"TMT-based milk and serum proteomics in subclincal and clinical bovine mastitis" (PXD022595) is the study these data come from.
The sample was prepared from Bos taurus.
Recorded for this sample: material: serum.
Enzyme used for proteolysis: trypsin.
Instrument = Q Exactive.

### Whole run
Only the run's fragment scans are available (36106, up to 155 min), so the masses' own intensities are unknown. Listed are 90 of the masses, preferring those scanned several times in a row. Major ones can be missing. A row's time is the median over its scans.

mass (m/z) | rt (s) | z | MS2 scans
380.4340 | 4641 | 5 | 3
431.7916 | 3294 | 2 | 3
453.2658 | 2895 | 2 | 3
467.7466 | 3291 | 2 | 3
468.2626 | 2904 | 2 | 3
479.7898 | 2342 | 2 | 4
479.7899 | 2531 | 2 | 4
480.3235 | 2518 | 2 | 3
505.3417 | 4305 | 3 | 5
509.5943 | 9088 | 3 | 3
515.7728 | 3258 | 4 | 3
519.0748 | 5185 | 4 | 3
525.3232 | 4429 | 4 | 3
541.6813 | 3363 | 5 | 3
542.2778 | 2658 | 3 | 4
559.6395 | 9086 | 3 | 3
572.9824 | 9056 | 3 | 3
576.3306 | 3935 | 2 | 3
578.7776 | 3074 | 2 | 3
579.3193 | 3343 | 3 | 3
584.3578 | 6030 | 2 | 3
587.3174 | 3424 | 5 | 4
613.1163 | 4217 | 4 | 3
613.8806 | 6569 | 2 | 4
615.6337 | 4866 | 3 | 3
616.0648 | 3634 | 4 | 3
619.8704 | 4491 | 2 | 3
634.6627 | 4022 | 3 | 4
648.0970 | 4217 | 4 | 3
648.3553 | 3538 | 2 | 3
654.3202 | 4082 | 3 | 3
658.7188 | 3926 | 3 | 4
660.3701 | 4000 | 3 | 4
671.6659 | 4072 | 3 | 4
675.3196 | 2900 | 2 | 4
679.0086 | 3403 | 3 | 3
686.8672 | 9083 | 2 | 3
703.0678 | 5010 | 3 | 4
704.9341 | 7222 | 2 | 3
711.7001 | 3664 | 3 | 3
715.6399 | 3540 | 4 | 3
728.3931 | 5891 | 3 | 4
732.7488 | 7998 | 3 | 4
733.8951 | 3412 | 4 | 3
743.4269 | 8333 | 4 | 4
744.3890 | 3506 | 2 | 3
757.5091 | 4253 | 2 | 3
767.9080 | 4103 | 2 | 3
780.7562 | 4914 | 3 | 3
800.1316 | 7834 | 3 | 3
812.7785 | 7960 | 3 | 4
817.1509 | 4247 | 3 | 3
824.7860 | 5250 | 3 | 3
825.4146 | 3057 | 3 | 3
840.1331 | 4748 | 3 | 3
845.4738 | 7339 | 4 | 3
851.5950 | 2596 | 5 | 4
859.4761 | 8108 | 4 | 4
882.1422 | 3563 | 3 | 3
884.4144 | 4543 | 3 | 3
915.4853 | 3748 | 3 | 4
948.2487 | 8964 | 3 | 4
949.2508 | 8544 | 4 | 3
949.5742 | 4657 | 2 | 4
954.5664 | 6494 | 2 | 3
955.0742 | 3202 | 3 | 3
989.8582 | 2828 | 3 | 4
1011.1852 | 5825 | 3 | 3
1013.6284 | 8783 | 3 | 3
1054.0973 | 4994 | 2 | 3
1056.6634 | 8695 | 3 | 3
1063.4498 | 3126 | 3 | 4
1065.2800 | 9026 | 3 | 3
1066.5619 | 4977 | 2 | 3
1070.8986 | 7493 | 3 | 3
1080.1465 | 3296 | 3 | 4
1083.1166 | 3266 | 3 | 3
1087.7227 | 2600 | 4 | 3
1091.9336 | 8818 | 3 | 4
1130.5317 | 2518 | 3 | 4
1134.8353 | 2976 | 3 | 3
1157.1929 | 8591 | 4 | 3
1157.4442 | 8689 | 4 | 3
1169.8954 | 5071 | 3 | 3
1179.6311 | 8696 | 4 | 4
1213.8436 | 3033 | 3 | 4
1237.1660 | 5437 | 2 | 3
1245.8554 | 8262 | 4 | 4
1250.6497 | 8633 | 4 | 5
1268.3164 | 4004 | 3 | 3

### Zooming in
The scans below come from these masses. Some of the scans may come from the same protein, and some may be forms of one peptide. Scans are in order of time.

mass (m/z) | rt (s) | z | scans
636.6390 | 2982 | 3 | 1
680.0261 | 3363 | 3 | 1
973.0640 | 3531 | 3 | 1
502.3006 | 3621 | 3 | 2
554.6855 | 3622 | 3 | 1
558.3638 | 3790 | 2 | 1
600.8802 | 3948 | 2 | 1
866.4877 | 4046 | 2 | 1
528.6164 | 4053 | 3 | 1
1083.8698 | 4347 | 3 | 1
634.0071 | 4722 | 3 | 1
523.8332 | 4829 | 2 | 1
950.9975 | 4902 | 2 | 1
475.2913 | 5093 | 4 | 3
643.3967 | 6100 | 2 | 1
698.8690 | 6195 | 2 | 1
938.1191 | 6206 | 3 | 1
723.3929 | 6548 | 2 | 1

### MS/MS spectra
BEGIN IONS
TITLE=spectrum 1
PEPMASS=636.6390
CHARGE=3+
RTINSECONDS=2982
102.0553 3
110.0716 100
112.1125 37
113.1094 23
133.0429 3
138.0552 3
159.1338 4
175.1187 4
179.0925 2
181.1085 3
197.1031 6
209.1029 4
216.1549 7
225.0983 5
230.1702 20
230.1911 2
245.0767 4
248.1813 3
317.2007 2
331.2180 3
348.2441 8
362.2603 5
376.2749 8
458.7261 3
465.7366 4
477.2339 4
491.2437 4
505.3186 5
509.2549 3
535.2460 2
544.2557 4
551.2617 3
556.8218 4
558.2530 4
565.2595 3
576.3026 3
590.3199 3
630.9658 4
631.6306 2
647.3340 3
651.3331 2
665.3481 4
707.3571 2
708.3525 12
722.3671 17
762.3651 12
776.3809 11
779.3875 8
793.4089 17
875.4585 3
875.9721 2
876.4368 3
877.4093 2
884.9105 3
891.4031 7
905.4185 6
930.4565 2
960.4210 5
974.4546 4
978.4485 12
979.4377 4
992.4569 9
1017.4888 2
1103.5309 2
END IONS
Fragment assignments: imm E (102.0553), imm H (110.0716), imm C(cam) (133.0429), internal HA-CO (181.1085), internal SH-CO (197.1031), internal HA (209.1029), internal SH (225.0983), intact tag (230.1702), internal DE (245.0767), b1 (331.2180), y1 (376.2749), y6 2+ (465.7366), b2 (491.2437), y2 (505.3186), y7 2+ (509.2549), b8 2+ (558.2530), y8-NH3 2+ (565.2595), b3 (590.3199), parent-NH3 3+ (630.9658), b4 (647.3340), y3 (665.3481), y4 (722.3671), b5 (762.3651), y5-NH3 (776.3809), y5 (793.4089), b6 (891.4031), y6 (930.4565), b7-H2O (960.4210), b7 (978.4485), y7 (1017.4888)
Match: [+229.1629]-TC[+57.0215]VGDESHAGC[+57.0215]EK[+229.1629] (prob. 75%) or other (prob. 25%)

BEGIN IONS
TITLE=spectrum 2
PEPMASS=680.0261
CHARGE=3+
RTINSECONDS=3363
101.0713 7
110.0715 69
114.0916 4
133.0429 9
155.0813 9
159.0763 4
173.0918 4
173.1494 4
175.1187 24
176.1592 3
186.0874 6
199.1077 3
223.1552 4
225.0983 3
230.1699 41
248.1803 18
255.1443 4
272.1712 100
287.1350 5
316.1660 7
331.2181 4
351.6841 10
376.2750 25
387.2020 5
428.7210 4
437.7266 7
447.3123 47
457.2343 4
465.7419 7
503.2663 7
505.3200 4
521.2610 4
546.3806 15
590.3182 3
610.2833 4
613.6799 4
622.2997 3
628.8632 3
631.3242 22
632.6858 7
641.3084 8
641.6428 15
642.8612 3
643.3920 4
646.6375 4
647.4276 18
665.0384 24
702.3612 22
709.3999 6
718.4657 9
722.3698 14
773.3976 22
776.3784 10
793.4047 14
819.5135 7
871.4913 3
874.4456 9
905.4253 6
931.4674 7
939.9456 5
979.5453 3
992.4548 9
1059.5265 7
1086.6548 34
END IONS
Fragment assignments: imm Q (101.0713), imm C(cam) (133.0429), intact tag (230.1699), internal SAQ (287.1350), y1 (376.2750), y2 (447.3123), b3 (503.2663), y3 (546.3806), b4 (631.3242), y4 (647.4276), b5 (702.3612), y5 (718.4657), b6 (773.3976), y6 (819.5135), b7 (874.4456), b8 (931.4674), y7 (979.5453), b9 (1059.5265)
Match: [+229.1629]-DSAQAATGQC[+57.0215]TATVAK[+229.1629] (prob. 99%)
From: Kininogen-2 (KNG2, P01045)

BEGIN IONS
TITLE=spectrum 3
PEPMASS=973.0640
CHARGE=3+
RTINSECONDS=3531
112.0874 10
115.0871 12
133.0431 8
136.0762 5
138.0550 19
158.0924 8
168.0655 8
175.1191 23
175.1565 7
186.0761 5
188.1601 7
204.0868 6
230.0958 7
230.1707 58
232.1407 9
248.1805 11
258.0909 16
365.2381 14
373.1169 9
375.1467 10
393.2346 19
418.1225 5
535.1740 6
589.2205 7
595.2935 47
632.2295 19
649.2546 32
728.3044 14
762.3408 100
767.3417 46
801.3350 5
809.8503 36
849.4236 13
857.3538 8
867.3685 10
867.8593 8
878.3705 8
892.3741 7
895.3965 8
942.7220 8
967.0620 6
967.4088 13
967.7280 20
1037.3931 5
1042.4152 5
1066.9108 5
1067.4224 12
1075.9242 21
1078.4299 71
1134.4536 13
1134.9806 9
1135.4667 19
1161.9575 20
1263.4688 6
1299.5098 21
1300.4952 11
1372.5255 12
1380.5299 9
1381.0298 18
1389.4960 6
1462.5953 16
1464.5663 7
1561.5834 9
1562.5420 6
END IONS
Fragment assignments: imm R-NH3 (112.0874), imm C(cam) (133.0431), imm Y (136.0762), y1-NH3 (158.0924), y1 (175.1191), internal PC[+57.0215]-CO (230.0958), intact tag (230.1707), y2 (232.1407), internal PC[+57.0215] (258.0909), a1 (365.2381), internal PC[+57.0215]D (373.1169), y3-NH3 (375.1467), b1 (393.2346), internal PC[+57.0215]C[+57.0215] (418.1225), y4-NH3 (535.1740), b3 (595.2935), y5-NH3 (632.2295), y5 (649.2546), b10 2+ (728.3044), y6 (762.3408), b5 (767.3417), y14-NH3 2+ (801.3350), y14 2+ (809.8503), y15 2+ (867.3685), b6-NH3 (878.3705), b14 2+ (892.3741), b6 (895.3965), parent-H2O 3+ (967.0620), y8 (1037.3931), y18-NH3 2+ (1067.4224), y18 2+ (1075.9242), b17 2+ (1078.4299), y9 (1134.4536), b18 2+ (1134.9806), y20 2+ (1161.9575), b9 (1299.5098), y13 (1462.5953)
Match: [+229.1629]-YSDGDQC[+57.0215]EDRPSGSPC[+57.0215]DLPC[+57.0215]C[+57.0215]GR (prob. 99%)
From: Vitamin K-dependent protein C (PROC, P00745)

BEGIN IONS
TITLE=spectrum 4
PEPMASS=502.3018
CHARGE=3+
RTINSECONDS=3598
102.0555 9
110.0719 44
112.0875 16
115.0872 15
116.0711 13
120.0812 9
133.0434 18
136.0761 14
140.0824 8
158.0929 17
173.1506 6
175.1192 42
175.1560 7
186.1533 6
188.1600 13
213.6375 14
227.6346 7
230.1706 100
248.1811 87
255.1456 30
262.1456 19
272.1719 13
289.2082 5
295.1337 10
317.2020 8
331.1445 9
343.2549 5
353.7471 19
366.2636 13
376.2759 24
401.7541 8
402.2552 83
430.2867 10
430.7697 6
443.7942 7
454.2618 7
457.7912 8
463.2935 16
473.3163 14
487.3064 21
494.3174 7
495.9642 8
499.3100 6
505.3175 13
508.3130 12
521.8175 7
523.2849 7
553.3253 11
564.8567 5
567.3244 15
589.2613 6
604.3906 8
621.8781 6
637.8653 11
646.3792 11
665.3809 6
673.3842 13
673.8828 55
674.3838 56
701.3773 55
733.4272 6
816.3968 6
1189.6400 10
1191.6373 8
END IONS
Fragment assignments: imm R-NH3 (112.0875), imm C(cam) (133.0434), y1-NH3 (158.0929), y1 (175.1192), intact tag (230.1706), y2-NH3 (255.1456), y2 (272.1719), internal GLC[+57.0215] (331.1445), b3 2+ (402.2552), b4 2+ (430.7697), b5 2+ (487.3064), parent-H2O 3+ (495.9642), b6 2+ (567.3244), b8 2+ (665.3809), y6 (701.3773), y7 (816.3968)
Match: [+229.1629]-TK[+229.1629]N[+0.9840]GLC[+57.0215]VPR with an M+1 precursor (prob. 55%) or other (prob. 45%)
From: Apolipoprotein M (APOM, F1MYX2), if the peptide is right

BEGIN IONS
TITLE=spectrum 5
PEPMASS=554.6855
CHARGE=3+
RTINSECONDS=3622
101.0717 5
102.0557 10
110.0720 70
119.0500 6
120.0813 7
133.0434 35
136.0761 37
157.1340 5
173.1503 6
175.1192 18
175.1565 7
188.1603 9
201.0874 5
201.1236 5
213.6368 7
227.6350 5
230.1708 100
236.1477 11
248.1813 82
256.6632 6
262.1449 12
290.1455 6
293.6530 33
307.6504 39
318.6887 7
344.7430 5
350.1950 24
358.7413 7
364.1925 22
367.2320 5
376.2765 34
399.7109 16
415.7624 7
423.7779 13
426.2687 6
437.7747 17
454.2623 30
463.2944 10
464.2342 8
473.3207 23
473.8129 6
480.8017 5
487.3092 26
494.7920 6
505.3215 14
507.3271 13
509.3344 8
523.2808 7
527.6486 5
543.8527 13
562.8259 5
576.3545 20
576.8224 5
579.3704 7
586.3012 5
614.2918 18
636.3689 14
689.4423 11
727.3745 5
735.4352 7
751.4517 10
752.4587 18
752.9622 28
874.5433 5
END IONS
Fragment assignments: imm E (102.0557), intact tag (230.1708), b2 2+ (358.7413), y1 (376.2765), b4 2+ (437.7747), b5 2+ (487.3092), y2 (505.3215), b6 2+ (543.8527), y3 (576.3545), b7 2+ (579.3704), y4 (689.4423), b4 (874.5433)
Match: [+229.1629]-K[+229.1629]EGTVIAEK[+229.1629] (prob. 99%)
From: Sulfhydryl oxidase (QSOX1, F1MM32)

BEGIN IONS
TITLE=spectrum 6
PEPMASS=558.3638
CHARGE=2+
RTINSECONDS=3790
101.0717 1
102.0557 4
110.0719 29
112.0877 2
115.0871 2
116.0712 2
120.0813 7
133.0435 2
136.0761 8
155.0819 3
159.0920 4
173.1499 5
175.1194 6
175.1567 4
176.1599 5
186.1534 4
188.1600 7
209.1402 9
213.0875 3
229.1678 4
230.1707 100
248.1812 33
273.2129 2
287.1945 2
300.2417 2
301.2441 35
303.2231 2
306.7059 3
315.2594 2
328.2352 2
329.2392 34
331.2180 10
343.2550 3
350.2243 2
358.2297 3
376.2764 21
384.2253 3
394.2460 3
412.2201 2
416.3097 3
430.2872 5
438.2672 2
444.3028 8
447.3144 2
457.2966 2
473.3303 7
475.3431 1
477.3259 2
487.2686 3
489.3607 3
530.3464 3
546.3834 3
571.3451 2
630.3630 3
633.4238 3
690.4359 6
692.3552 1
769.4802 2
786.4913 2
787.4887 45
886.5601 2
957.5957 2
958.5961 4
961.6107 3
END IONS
Fragment assignments: intact tag (230.1707), a1 (301.2441), b1 (329.2392), y1 (376.2764), y6 2+ (394.2460), internal PGSGI (412.2201), y2 (489.3607), y3 (546.3834), y5 (690.4359), y6-H2O (769.4802), y6 (787.4887)
Match: [+229.1629]-VPGSGIK[+229.1629] (prob. 75%) or other (prob. 25%)

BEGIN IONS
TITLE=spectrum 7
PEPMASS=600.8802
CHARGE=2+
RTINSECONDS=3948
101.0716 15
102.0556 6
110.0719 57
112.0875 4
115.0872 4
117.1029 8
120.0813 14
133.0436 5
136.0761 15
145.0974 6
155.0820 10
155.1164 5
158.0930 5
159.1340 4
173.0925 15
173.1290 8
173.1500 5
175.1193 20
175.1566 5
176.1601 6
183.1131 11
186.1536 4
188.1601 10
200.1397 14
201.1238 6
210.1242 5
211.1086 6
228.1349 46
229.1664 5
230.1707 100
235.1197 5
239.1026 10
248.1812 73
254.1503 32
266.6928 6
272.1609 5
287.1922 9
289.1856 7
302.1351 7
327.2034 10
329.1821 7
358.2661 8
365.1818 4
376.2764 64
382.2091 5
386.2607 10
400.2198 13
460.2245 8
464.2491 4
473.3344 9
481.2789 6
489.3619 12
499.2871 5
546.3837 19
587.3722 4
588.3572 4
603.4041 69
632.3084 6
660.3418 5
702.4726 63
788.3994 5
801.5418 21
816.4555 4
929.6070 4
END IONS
Fragment assignments: imm Q (101.0716), a2 (145.0974), b2-H2O (155.0820), b2 (173.0925), internal GGL (228.1349), intact tag (230.1707), b3-H2O (254.1503), b3 (272.1609), internal VQV (327.2034), internal TVQ (329.1821), y1-H2O (358.2661), y1 (376.2764), b4-H2O (382.2091), b4 (400.2198), b5-H2O (481.2789), y2 (489.3619), b5 (499.2871), y3 (546.3837), y4 (603.4041), y5 (702.4726), y6 (801.5418), y7 (929.6070)
Match: ATVQVVGGLK[+229.1629] (prob. 99%)
From: Kininogen-2 (KNG2, P01045)

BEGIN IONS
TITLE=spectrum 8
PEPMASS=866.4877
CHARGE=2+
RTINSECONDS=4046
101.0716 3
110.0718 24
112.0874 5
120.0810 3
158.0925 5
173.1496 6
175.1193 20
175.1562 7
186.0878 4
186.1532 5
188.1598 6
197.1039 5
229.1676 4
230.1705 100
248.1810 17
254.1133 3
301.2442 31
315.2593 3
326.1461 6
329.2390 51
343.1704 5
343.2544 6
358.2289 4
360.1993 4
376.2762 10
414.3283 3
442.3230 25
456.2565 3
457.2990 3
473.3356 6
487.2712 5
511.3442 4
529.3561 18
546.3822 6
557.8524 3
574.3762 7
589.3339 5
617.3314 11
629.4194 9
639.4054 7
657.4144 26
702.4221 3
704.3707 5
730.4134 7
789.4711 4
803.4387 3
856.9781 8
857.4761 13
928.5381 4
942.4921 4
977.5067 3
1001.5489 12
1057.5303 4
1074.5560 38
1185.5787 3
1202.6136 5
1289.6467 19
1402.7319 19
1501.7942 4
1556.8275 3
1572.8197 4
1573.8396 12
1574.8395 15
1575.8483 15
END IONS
Fragment assignments: imm Q (101.0716), intact tag (230.1705), a1 (315.2593), b1 (343.2544), y1 (376.2762), b2 (457.2990), y3 (574.3762), a3 (589.3339), b3 (617.3314), a4 (702.4221), b4 (730.4134), y5 (789.4711), parent-H2O 2+ (856.9781), parent-NH3 2+ (857.4761), b6 (942.4921), y7 (1001.5489)
Match: [+229.1629]-INC[+57.0215]IPDQSPTK[+229.1629] with an M+1 precursor (prob. 70%) or other (prob. 30%)
From: Maltase-glucoamylase (MGAM, A0ABI0NWJ5), if the peptide is right

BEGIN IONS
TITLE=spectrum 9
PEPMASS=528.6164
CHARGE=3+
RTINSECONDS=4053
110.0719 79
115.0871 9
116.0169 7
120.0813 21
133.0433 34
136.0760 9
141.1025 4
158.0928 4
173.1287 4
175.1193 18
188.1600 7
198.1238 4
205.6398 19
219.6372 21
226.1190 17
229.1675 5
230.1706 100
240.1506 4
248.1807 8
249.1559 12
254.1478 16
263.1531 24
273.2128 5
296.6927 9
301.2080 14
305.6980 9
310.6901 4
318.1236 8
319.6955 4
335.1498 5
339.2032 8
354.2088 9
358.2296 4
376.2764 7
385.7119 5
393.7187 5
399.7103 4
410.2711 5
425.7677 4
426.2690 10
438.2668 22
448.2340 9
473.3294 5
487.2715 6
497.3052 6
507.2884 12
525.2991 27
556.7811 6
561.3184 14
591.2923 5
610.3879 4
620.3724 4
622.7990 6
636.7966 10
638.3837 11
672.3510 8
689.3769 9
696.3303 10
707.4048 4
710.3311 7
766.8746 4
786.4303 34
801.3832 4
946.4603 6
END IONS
Fragment assignments: imm H (110.0719), imm C(cam) (133.0433), y1-NH3 (158.0928), y1 (175.1193), internal PQ-CO (198.1238), b2 2+ (219.6372), internal PQ (226.1190), intact tag (230.1706), b3-H2O 2+ (254.1478), b3 2+ (263.1531), a1 (273.2128), b1 (301.2080), b4-H2O 2+ (310.6901), y2-NH3 (318.1236), b4 2+ (319.6955), y2 (335.1498), internal PQL (339.2032), y6 2+ (393.7187), b5 2+ (399.7103), a2 (410.2711), b2 (438.2668), y3 (448.2340), a3 (497.3052), b3-H2O (507.2884), b3 (525.2991), y4 (561.3184), a4 (610.3879), b4-H2O (620.3724), b4 (638.3837), y5-NH3 (672.3510), y5 (689.3769), y6 (786.4303), y7 (946.4603)
Match: [+229.1629]-AHSLC[+57.0215]PQLLC[+57.0215]R (prob. 99%)
From: Apolipoprotein C-IV (APOC4, Q3SYR5)

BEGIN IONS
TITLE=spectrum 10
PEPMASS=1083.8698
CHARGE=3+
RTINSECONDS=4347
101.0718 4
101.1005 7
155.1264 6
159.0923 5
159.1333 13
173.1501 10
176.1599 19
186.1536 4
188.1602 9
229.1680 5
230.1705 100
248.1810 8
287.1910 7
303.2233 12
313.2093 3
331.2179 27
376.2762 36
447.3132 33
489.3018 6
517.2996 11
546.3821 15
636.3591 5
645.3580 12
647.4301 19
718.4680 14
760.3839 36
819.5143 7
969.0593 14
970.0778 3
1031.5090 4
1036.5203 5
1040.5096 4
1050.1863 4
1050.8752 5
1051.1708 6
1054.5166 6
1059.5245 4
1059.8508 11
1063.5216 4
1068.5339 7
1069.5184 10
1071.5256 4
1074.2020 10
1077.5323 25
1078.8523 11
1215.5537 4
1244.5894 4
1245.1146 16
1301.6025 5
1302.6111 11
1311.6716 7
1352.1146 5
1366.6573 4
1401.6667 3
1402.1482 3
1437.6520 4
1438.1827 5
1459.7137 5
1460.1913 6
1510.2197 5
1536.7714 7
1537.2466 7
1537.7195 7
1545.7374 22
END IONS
Against scan 2, this peptide measures about 1211.53 Da heavier. The peaks in common include that scan's y1, y2, y3, y4, y5 and y6.
Fragment assignments: imm Q (101.0718), imm W (159.0923), intact tag (230.1705), a1 (303.2233), b1 (331.2179), y1 (376.2762), y2 (447.3132), a2 (489.3018), b2 (517.2996), y3 (546.3821), internal DYK[+229.1629] (636.3591), b3 (645.3580), y4 (647.4301), y5 (718.4680), b4 (760.3839), y6 (819.5143), b22 2+ (1402.1482)
Match: [+229.1629]-TWQDCDYK[+229.1629]DSAQAATGQCTATVAK[+229.1629] (prob. 90%)
From: Kininogen-2 (KNG2, P01045)

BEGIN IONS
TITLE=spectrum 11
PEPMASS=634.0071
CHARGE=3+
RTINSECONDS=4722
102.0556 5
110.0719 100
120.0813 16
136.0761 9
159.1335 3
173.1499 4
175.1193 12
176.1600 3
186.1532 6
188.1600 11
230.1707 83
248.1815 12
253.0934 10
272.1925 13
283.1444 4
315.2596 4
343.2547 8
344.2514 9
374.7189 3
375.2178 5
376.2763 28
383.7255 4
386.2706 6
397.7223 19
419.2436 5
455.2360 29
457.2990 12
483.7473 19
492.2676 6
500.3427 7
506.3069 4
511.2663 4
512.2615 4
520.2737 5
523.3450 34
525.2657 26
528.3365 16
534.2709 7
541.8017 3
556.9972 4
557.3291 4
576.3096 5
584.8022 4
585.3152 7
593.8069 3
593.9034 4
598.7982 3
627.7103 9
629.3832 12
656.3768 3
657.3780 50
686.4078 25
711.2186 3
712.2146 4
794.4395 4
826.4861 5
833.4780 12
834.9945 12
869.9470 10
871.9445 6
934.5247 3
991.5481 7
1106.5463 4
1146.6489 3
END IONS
Fragment assignments: imm E (102.0556), imm H (110.0719), imm F (120.0813), imm Y (136.0761), intact tag (230.1707), internal HD (253.0934), a1 (315.2596), b1 (343.2547), y1 (376.2763), b5 2+ (397.7223), b6 2+ (455.2360), b2 (457.2990), b7 2+ (483.7473), a3 (500.3427), y2 (523.3450), b8-H2O 2+ (525.2657), b3 (528.3365), b8 2+ (534.2709), b9-H2O 2+ (598.7982), a4 (629.3832), b4 (657.3780), y3 (686.4078), b5 (794.4395), y4 (833.4780), y5 (934.5247), y6 (991.5481)
Match: [+229.1629]-LNAEHDGTFYFK[+229.1629] (prob. 99%)
From: Kininogen-2 (KNG2, P01045)

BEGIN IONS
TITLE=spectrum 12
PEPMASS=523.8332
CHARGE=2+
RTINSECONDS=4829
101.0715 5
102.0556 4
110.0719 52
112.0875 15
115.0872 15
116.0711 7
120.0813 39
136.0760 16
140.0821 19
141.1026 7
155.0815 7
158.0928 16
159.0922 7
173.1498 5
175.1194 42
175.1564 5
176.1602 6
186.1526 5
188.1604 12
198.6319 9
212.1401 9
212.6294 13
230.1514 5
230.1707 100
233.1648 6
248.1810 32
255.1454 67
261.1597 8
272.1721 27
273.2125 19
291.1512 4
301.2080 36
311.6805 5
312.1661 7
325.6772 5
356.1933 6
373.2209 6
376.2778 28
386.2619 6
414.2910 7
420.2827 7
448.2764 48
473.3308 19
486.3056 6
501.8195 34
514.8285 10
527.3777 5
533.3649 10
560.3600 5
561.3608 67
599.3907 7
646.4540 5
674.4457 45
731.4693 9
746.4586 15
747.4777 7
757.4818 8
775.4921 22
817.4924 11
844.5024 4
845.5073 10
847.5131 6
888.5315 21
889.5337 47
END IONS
Fragment assignments: imm R-NH3 (112.0875), imm F (120.0813), y1-NH3 (158.0928), y1 (175.1194), intact tag (230.1707), internal FL-CO (233.1648), y2-NH3 (255.1454), internal FL (261.1597), y2 (272.1721), a1 (273.2125), b1 (301.2080), y3-NH3 (356.1933), y3 (373.2209), a2 (420.2827), b2 (448.2764), y4 (486.3056), parent-H2O 2+ (514.8285), a3 (533.3649), b3 (561.3608), y5 (599.3907), a4 (646.4540), b4 (674.4457), y6 (746.4586), b5-H2O (757.4818), b5 (775.4921)
Match: [+229.1629]-AFLLTPR (prob. 99%)
From: Apolipoprotein M (APOM, F1MYX2)

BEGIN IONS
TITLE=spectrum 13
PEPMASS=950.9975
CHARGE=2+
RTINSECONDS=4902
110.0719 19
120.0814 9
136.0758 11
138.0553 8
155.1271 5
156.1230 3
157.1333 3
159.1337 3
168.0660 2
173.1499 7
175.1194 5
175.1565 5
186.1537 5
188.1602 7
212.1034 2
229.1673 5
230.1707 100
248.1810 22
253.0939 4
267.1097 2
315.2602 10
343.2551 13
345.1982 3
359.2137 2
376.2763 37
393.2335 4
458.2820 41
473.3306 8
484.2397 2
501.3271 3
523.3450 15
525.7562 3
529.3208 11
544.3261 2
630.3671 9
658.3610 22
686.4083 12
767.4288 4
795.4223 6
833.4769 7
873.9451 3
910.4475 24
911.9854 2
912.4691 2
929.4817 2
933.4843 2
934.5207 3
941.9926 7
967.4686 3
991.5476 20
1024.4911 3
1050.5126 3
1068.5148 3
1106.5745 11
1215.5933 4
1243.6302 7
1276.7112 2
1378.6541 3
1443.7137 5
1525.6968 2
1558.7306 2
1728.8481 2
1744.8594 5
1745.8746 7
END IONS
Compared with scan 11, the neutral mass is about 0.98 Da heavier. Shared peaks include scan 11's b1, y1, y2, y3, y4, y5 and y6. Shifted by that mass, divided by the ion's charge: that scan's b2 to 458.2820, b3 to 529.3208, b4 to 658.3610, b5 to 795.4223, b7 2+ to 484.2397.
Fragment assignments: imm H (110.0719), imm F (120.0814), imm Y (136.0758), intact tag (230.1707), internal HD (253.0939), internal EH (267.1097), a1 (315.2602), b1 (343.2551), y1 (376.2763), b2 (458.2820), b7 2+ (484.2397), a3 (501.3271), y2 (523.3450), b8-H2O 2+ (525.7562), b3 (529.3208), a4 (630.3671), b4 (658.3610), y3 (686.4083), a5 (767.4288), b5 (795.4223), y4 (833.4769), b6 (910.4475), y5 (934.5207), parent-H2O 2+ (941.9926), b7 (967.4686), y6 (991.5476), b8-H2O (1050.5126), b8 (1068.5148), y7 (1106.5745), b9 (1215.5933), y8 (1243.6302), b10 (1378.6541), y10 (1443.7137), y11 (1558.7306)
Match: [+229.1629]-LN[+0.9840]AEHDGTFYFK[+229.1629] (prob. 99%)
From: Kininogen-2 (KNG2, P01045)

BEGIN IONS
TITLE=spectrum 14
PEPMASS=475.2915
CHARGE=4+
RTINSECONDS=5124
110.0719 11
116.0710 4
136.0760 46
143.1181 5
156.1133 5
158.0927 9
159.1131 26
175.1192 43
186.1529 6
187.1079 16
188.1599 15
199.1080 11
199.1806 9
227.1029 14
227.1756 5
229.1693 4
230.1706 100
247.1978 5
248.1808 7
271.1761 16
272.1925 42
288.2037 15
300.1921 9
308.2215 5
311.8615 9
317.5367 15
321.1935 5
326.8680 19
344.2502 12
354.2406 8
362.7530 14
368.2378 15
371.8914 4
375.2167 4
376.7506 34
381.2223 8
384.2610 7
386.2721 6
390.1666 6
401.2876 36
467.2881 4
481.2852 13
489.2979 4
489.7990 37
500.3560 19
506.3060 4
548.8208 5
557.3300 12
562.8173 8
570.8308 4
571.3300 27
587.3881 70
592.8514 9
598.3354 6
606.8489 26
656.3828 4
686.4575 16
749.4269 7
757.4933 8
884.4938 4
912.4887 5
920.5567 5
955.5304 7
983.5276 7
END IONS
Fragment assignments: intact tag (230.1706), b5 (757.4933), y8 (983.5276)
Match: [+229.1629]-SLILTRSTFAGSGK[+229.1629] with an M+2 precursor (prob. 30%) or [+229.1629]-PIQSNGPIIAYILLR with an M+1 precursor (prob. 5%) or other (prob. 65%)
From: Maltase-glucoamylase (MGAM, A0ABI0NWJ5), if the peptide is right

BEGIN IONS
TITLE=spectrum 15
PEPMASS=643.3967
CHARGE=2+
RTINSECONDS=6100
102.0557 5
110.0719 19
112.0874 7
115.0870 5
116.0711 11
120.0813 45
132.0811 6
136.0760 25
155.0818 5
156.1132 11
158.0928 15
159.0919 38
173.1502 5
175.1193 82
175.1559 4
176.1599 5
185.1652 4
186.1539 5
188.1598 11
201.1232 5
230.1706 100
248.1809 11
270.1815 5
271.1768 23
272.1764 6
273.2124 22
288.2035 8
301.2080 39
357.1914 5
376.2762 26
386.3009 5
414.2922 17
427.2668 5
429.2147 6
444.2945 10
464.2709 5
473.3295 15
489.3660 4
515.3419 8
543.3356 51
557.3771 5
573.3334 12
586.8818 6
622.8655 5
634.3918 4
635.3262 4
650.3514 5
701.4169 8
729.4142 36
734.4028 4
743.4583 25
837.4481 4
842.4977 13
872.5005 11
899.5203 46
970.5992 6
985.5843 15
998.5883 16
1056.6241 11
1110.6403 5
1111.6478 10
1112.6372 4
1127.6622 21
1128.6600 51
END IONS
Fragment assignments: imm E (102.0557), imm R-NH3 (112.0874), y1-NH3 (158.0928), y1 (175.1193), intact tag (230.1706), internal GVI (270.1815), y2-NH3 (271.1768), y2 (288.2035), y4-NH3 (427.2668), y4 (444.2945), parent-H2O 2+ (634.3918), b5 (842.4977), b6 (899.5203), b7 (998.5883)
Match: [+229.1629]-KELQNGVIR (prob. 20%) or K[+229.1629]ELQNGVIR (prob. 15%) or [+229.1629]-ALPC[+57.0215]VRALR with an M+1 precursor (prob. 10%) or [+229.1629]-EQLELRLR (prob. 10%) or other (prob. 45%)
From: Cell adhesion molecule DSCAML1 (DSCAML1, A0A3Q1MBU3), if the peptide is right

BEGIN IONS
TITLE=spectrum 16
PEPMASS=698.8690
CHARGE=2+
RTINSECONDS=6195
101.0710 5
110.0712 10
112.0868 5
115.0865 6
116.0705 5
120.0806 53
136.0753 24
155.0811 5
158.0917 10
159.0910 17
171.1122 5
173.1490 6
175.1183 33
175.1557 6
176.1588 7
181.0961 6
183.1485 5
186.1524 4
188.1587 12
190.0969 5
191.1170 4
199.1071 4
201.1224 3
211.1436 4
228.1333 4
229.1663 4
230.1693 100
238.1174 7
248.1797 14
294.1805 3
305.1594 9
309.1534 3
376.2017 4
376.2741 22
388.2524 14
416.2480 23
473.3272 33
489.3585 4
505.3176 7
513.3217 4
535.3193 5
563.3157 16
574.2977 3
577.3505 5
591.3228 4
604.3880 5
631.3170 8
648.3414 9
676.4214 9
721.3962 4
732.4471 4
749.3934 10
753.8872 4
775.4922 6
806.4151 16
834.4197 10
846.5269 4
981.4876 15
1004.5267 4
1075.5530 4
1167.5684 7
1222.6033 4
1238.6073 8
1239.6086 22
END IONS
Fragment assignments: imm R-NH3 (112.0868), imm F (120.0806), y1-NH3 (158.0917), imm W (159.0910), y1 (175.1183), intact tag (230.1693), y2-NH3 (305.1594), a1 (388.2524), b1 (416.2480), a2 (535.3193), b2 (563.3157), y5-NH3 (574.2977), y5 (591.3228), y6-NH3 (631.3170), y6 (648.3414), a3 (721.3962), b3 (749.3934), b4 (806.4151), y7 (834.4197), y8 (981.4876), b7 (1075.5530)
Match: [+229.1629]-WFWGPTAFR (prob. 90%)
From: Apolipoprotein C-IV (APOC4, Q3SYR5)

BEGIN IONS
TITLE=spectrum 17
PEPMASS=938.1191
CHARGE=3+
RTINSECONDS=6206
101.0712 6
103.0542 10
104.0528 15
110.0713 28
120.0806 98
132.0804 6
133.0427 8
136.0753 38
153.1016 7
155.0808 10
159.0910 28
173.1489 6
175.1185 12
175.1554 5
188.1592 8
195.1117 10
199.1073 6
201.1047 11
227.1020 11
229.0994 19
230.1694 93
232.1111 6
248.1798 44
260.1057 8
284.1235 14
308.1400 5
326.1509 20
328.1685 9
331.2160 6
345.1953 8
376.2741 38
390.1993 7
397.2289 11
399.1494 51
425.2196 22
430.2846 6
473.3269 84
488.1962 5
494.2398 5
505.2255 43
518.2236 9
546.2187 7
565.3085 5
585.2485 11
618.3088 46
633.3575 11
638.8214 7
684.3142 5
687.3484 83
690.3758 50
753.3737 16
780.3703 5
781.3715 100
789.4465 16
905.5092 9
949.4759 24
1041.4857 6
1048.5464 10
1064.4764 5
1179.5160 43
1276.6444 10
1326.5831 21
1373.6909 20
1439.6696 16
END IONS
Fragment assignments: imm M (104.0528), imm F (120.0806), imm C(cam) (133.0427), imm Y (136.0753), internal PG (155.0808), internal PP (195.1117), internal PM-CO (201.1047), internal PM (229.0994), intact tag (230.1694), internal VC[+57.0215]-CO (232.1111), internal VC[+57.0215] (260.1057), internal PGE (284.1235), internal PPM (326.1509), internal PMV (328.1685), y1 (376.2741), b1 (390.1993), internal PGED (399.1494), internal PPMV (425.2196), y2 (473.3269), internal PMVC[+57.0215] (488.1962), b2 (505.2255), internal PGEDF (546.2187), internal PPMVC[+57.0215] (585.2485), b3 (618.3088), y3 (633.3575), y9 2+ (638.8214), internal PPMVC[+57.0215]V (684.3142), y10 2+ (687.3484), y4 (690.3758), a4 (753.3737), b4 (781.3715), y5 (789.4465), y6 (949.4759), y7 (1048.5464), b8 (1179.5160), y9 (1276.6444), b9 (1326.5831), y10 (1373.6909), b10 (1439.6696)
Match: [+229.1629]-C[+57.0215]DLYPGEDFLPPMVC[+57.0215]VGC[+57.0215]PK[+229.1629] (prob. 99%)
From: Kininogen-2 (KNG2, P01045)

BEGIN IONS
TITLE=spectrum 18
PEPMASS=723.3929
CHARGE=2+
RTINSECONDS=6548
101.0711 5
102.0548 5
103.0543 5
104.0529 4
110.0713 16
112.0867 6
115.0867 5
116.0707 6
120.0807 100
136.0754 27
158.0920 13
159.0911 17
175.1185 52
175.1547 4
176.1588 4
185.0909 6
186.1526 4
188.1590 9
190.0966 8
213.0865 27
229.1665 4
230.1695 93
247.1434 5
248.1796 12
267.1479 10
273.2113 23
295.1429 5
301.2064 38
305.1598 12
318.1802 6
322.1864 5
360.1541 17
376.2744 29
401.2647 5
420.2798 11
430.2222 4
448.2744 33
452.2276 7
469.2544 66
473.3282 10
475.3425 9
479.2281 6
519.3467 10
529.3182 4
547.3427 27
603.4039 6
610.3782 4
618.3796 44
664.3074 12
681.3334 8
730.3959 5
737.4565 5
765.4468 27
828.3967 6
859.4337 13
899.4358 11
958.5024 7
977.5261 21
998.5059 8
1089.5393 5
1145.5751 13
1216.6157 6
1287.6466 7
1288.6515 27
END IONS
Fragment assignments: imm R-NH3 (112.0867), imm F (120.0807), y1-NH3 (158.0920), y1 (175.1185), internal PD-CO (185.0909), internal PD (213.0865), intact tag (230.1695), internal FV (247.1434), internal FF-CO (267.1479), a1 (273.2113), internal FF (295.1429), b1 (301.2064), y2-NH3 (305.1598), internal FVA (318.1802), y2 (322.1864), internal FPD (360.1541), a2 (420.2798), b2 (448.2744), y3-NH3 (452.2276), y3 (469.2544), a3 (519.3467), b3 (547.3427), b4 (618.3796), y5-NH3 (664.3074), y5 (681.3334), a5 (737.4565), b5 (765.4468), y6 (828.3967), y7 (899.4358), b7 (977.5261), y8 (998.5059), y9 (1145.5751)
Match: [+229.1629]-AFVAFPDFFR (prob. 99%)
From: Maltase-glucoamylase (MGAM, A0ABI0NWJ5)

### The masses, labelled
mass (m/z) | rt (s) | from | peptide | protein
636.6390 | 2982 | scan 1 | [+229.1629]-TC[+57.0215]VGDESHAGC[+57.0215]EK[+229.1629] (uncertain) | -
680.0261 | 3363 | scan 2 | [+229.1629]-DSAQAATGQC[+57.0215]TATVAK[+229.1629] | KNG2
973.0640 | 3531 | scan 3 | [+229.1629]-YSDGDQC[+57.0215]EDRPSGSPC[+57.0215]DLPC[+57.0215]C[+57.0215]GR | PROC
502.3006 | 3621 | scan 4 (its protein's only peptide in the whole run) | [+229.1629]-TK[+229.1629]N[+0.9840]GLC[+57.0215]VPR with an M+1 precursor (uncertain) | APOM, if the peptide is right (rests on one peptide)
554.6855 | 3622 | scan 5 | [+229.1629]-K[+229.1629]EGTVIAEK[+229.1629] | QSOX1
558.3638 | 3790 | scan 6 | [+229.1629]-VPGSGIK[+229.1629] (uncertain) | -
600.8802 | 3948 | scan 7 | ATVQVVGGLK[+229.1629] | KNG2
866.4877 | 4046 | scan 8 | [+229.1629]-INC[+57.0215]IPDQSPTK[+229.1629] with an M+1 precursor (uncertain) | MGAM, if the peptide is right
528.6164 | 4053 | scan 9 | [+229.1629]-AHSLC[+57.0215]PQLLC[+57.0215]R | APOC4
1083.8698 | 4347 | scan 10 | [+229.1629]-TWQDCDYK[+229.1629]DSAQAATGQCTATVAK[+229.1629] | KNG2
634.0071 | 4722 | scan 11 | [+229.1629]-LNAEHDGTFYFK[+229.1629] | KNG2
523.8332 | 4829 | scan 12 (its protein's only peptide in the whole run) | [+229.1629]-AFLLTPR | APOM (rests on one peptide)
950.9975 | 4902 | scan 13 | [+229.1629]-LN[+0.9840]AEHDGTFYFK[+229.1629] | KNG2
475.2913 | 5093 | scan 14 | [+229.1629]-SLILTRSTFAGSGK[+229.1629] with an M+2 precursor (only a guess) | MGAM, if the peptide is right
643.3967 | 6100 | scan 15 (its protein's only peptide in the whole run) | [+229.1629]-KELQNGVIR (only a guess) | DSCAML1, if the peptide is right (rests on one peptide)
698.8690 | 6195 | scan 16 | [+229.1629]-WFWGPTAFR | APOC4
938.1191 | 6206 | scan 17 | [+229.1629]-C[+57.0215]DLYPGEDFLPPMVC[+57.0215]VGC[+57.0215]PK[+229.1629] | KNG2
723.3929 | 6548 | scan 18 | [+229.1629]-AFVAFPDFFR | MGAM

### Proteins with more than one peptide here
- Scans 2, 7, 10, 11, 13 and 17: 5 peptides of Kininogen-2 (KNG2, P01045). These scans cover residues 89-112, 247-266, 286-297 and 304-313 of its 619 residues.
- Scans 9 and 16: 2 peptides of Apolipoprotein C-IV (APOC4, Q3SYR5). These scans cover residues 71-79 and 112-122 of its 127 residues.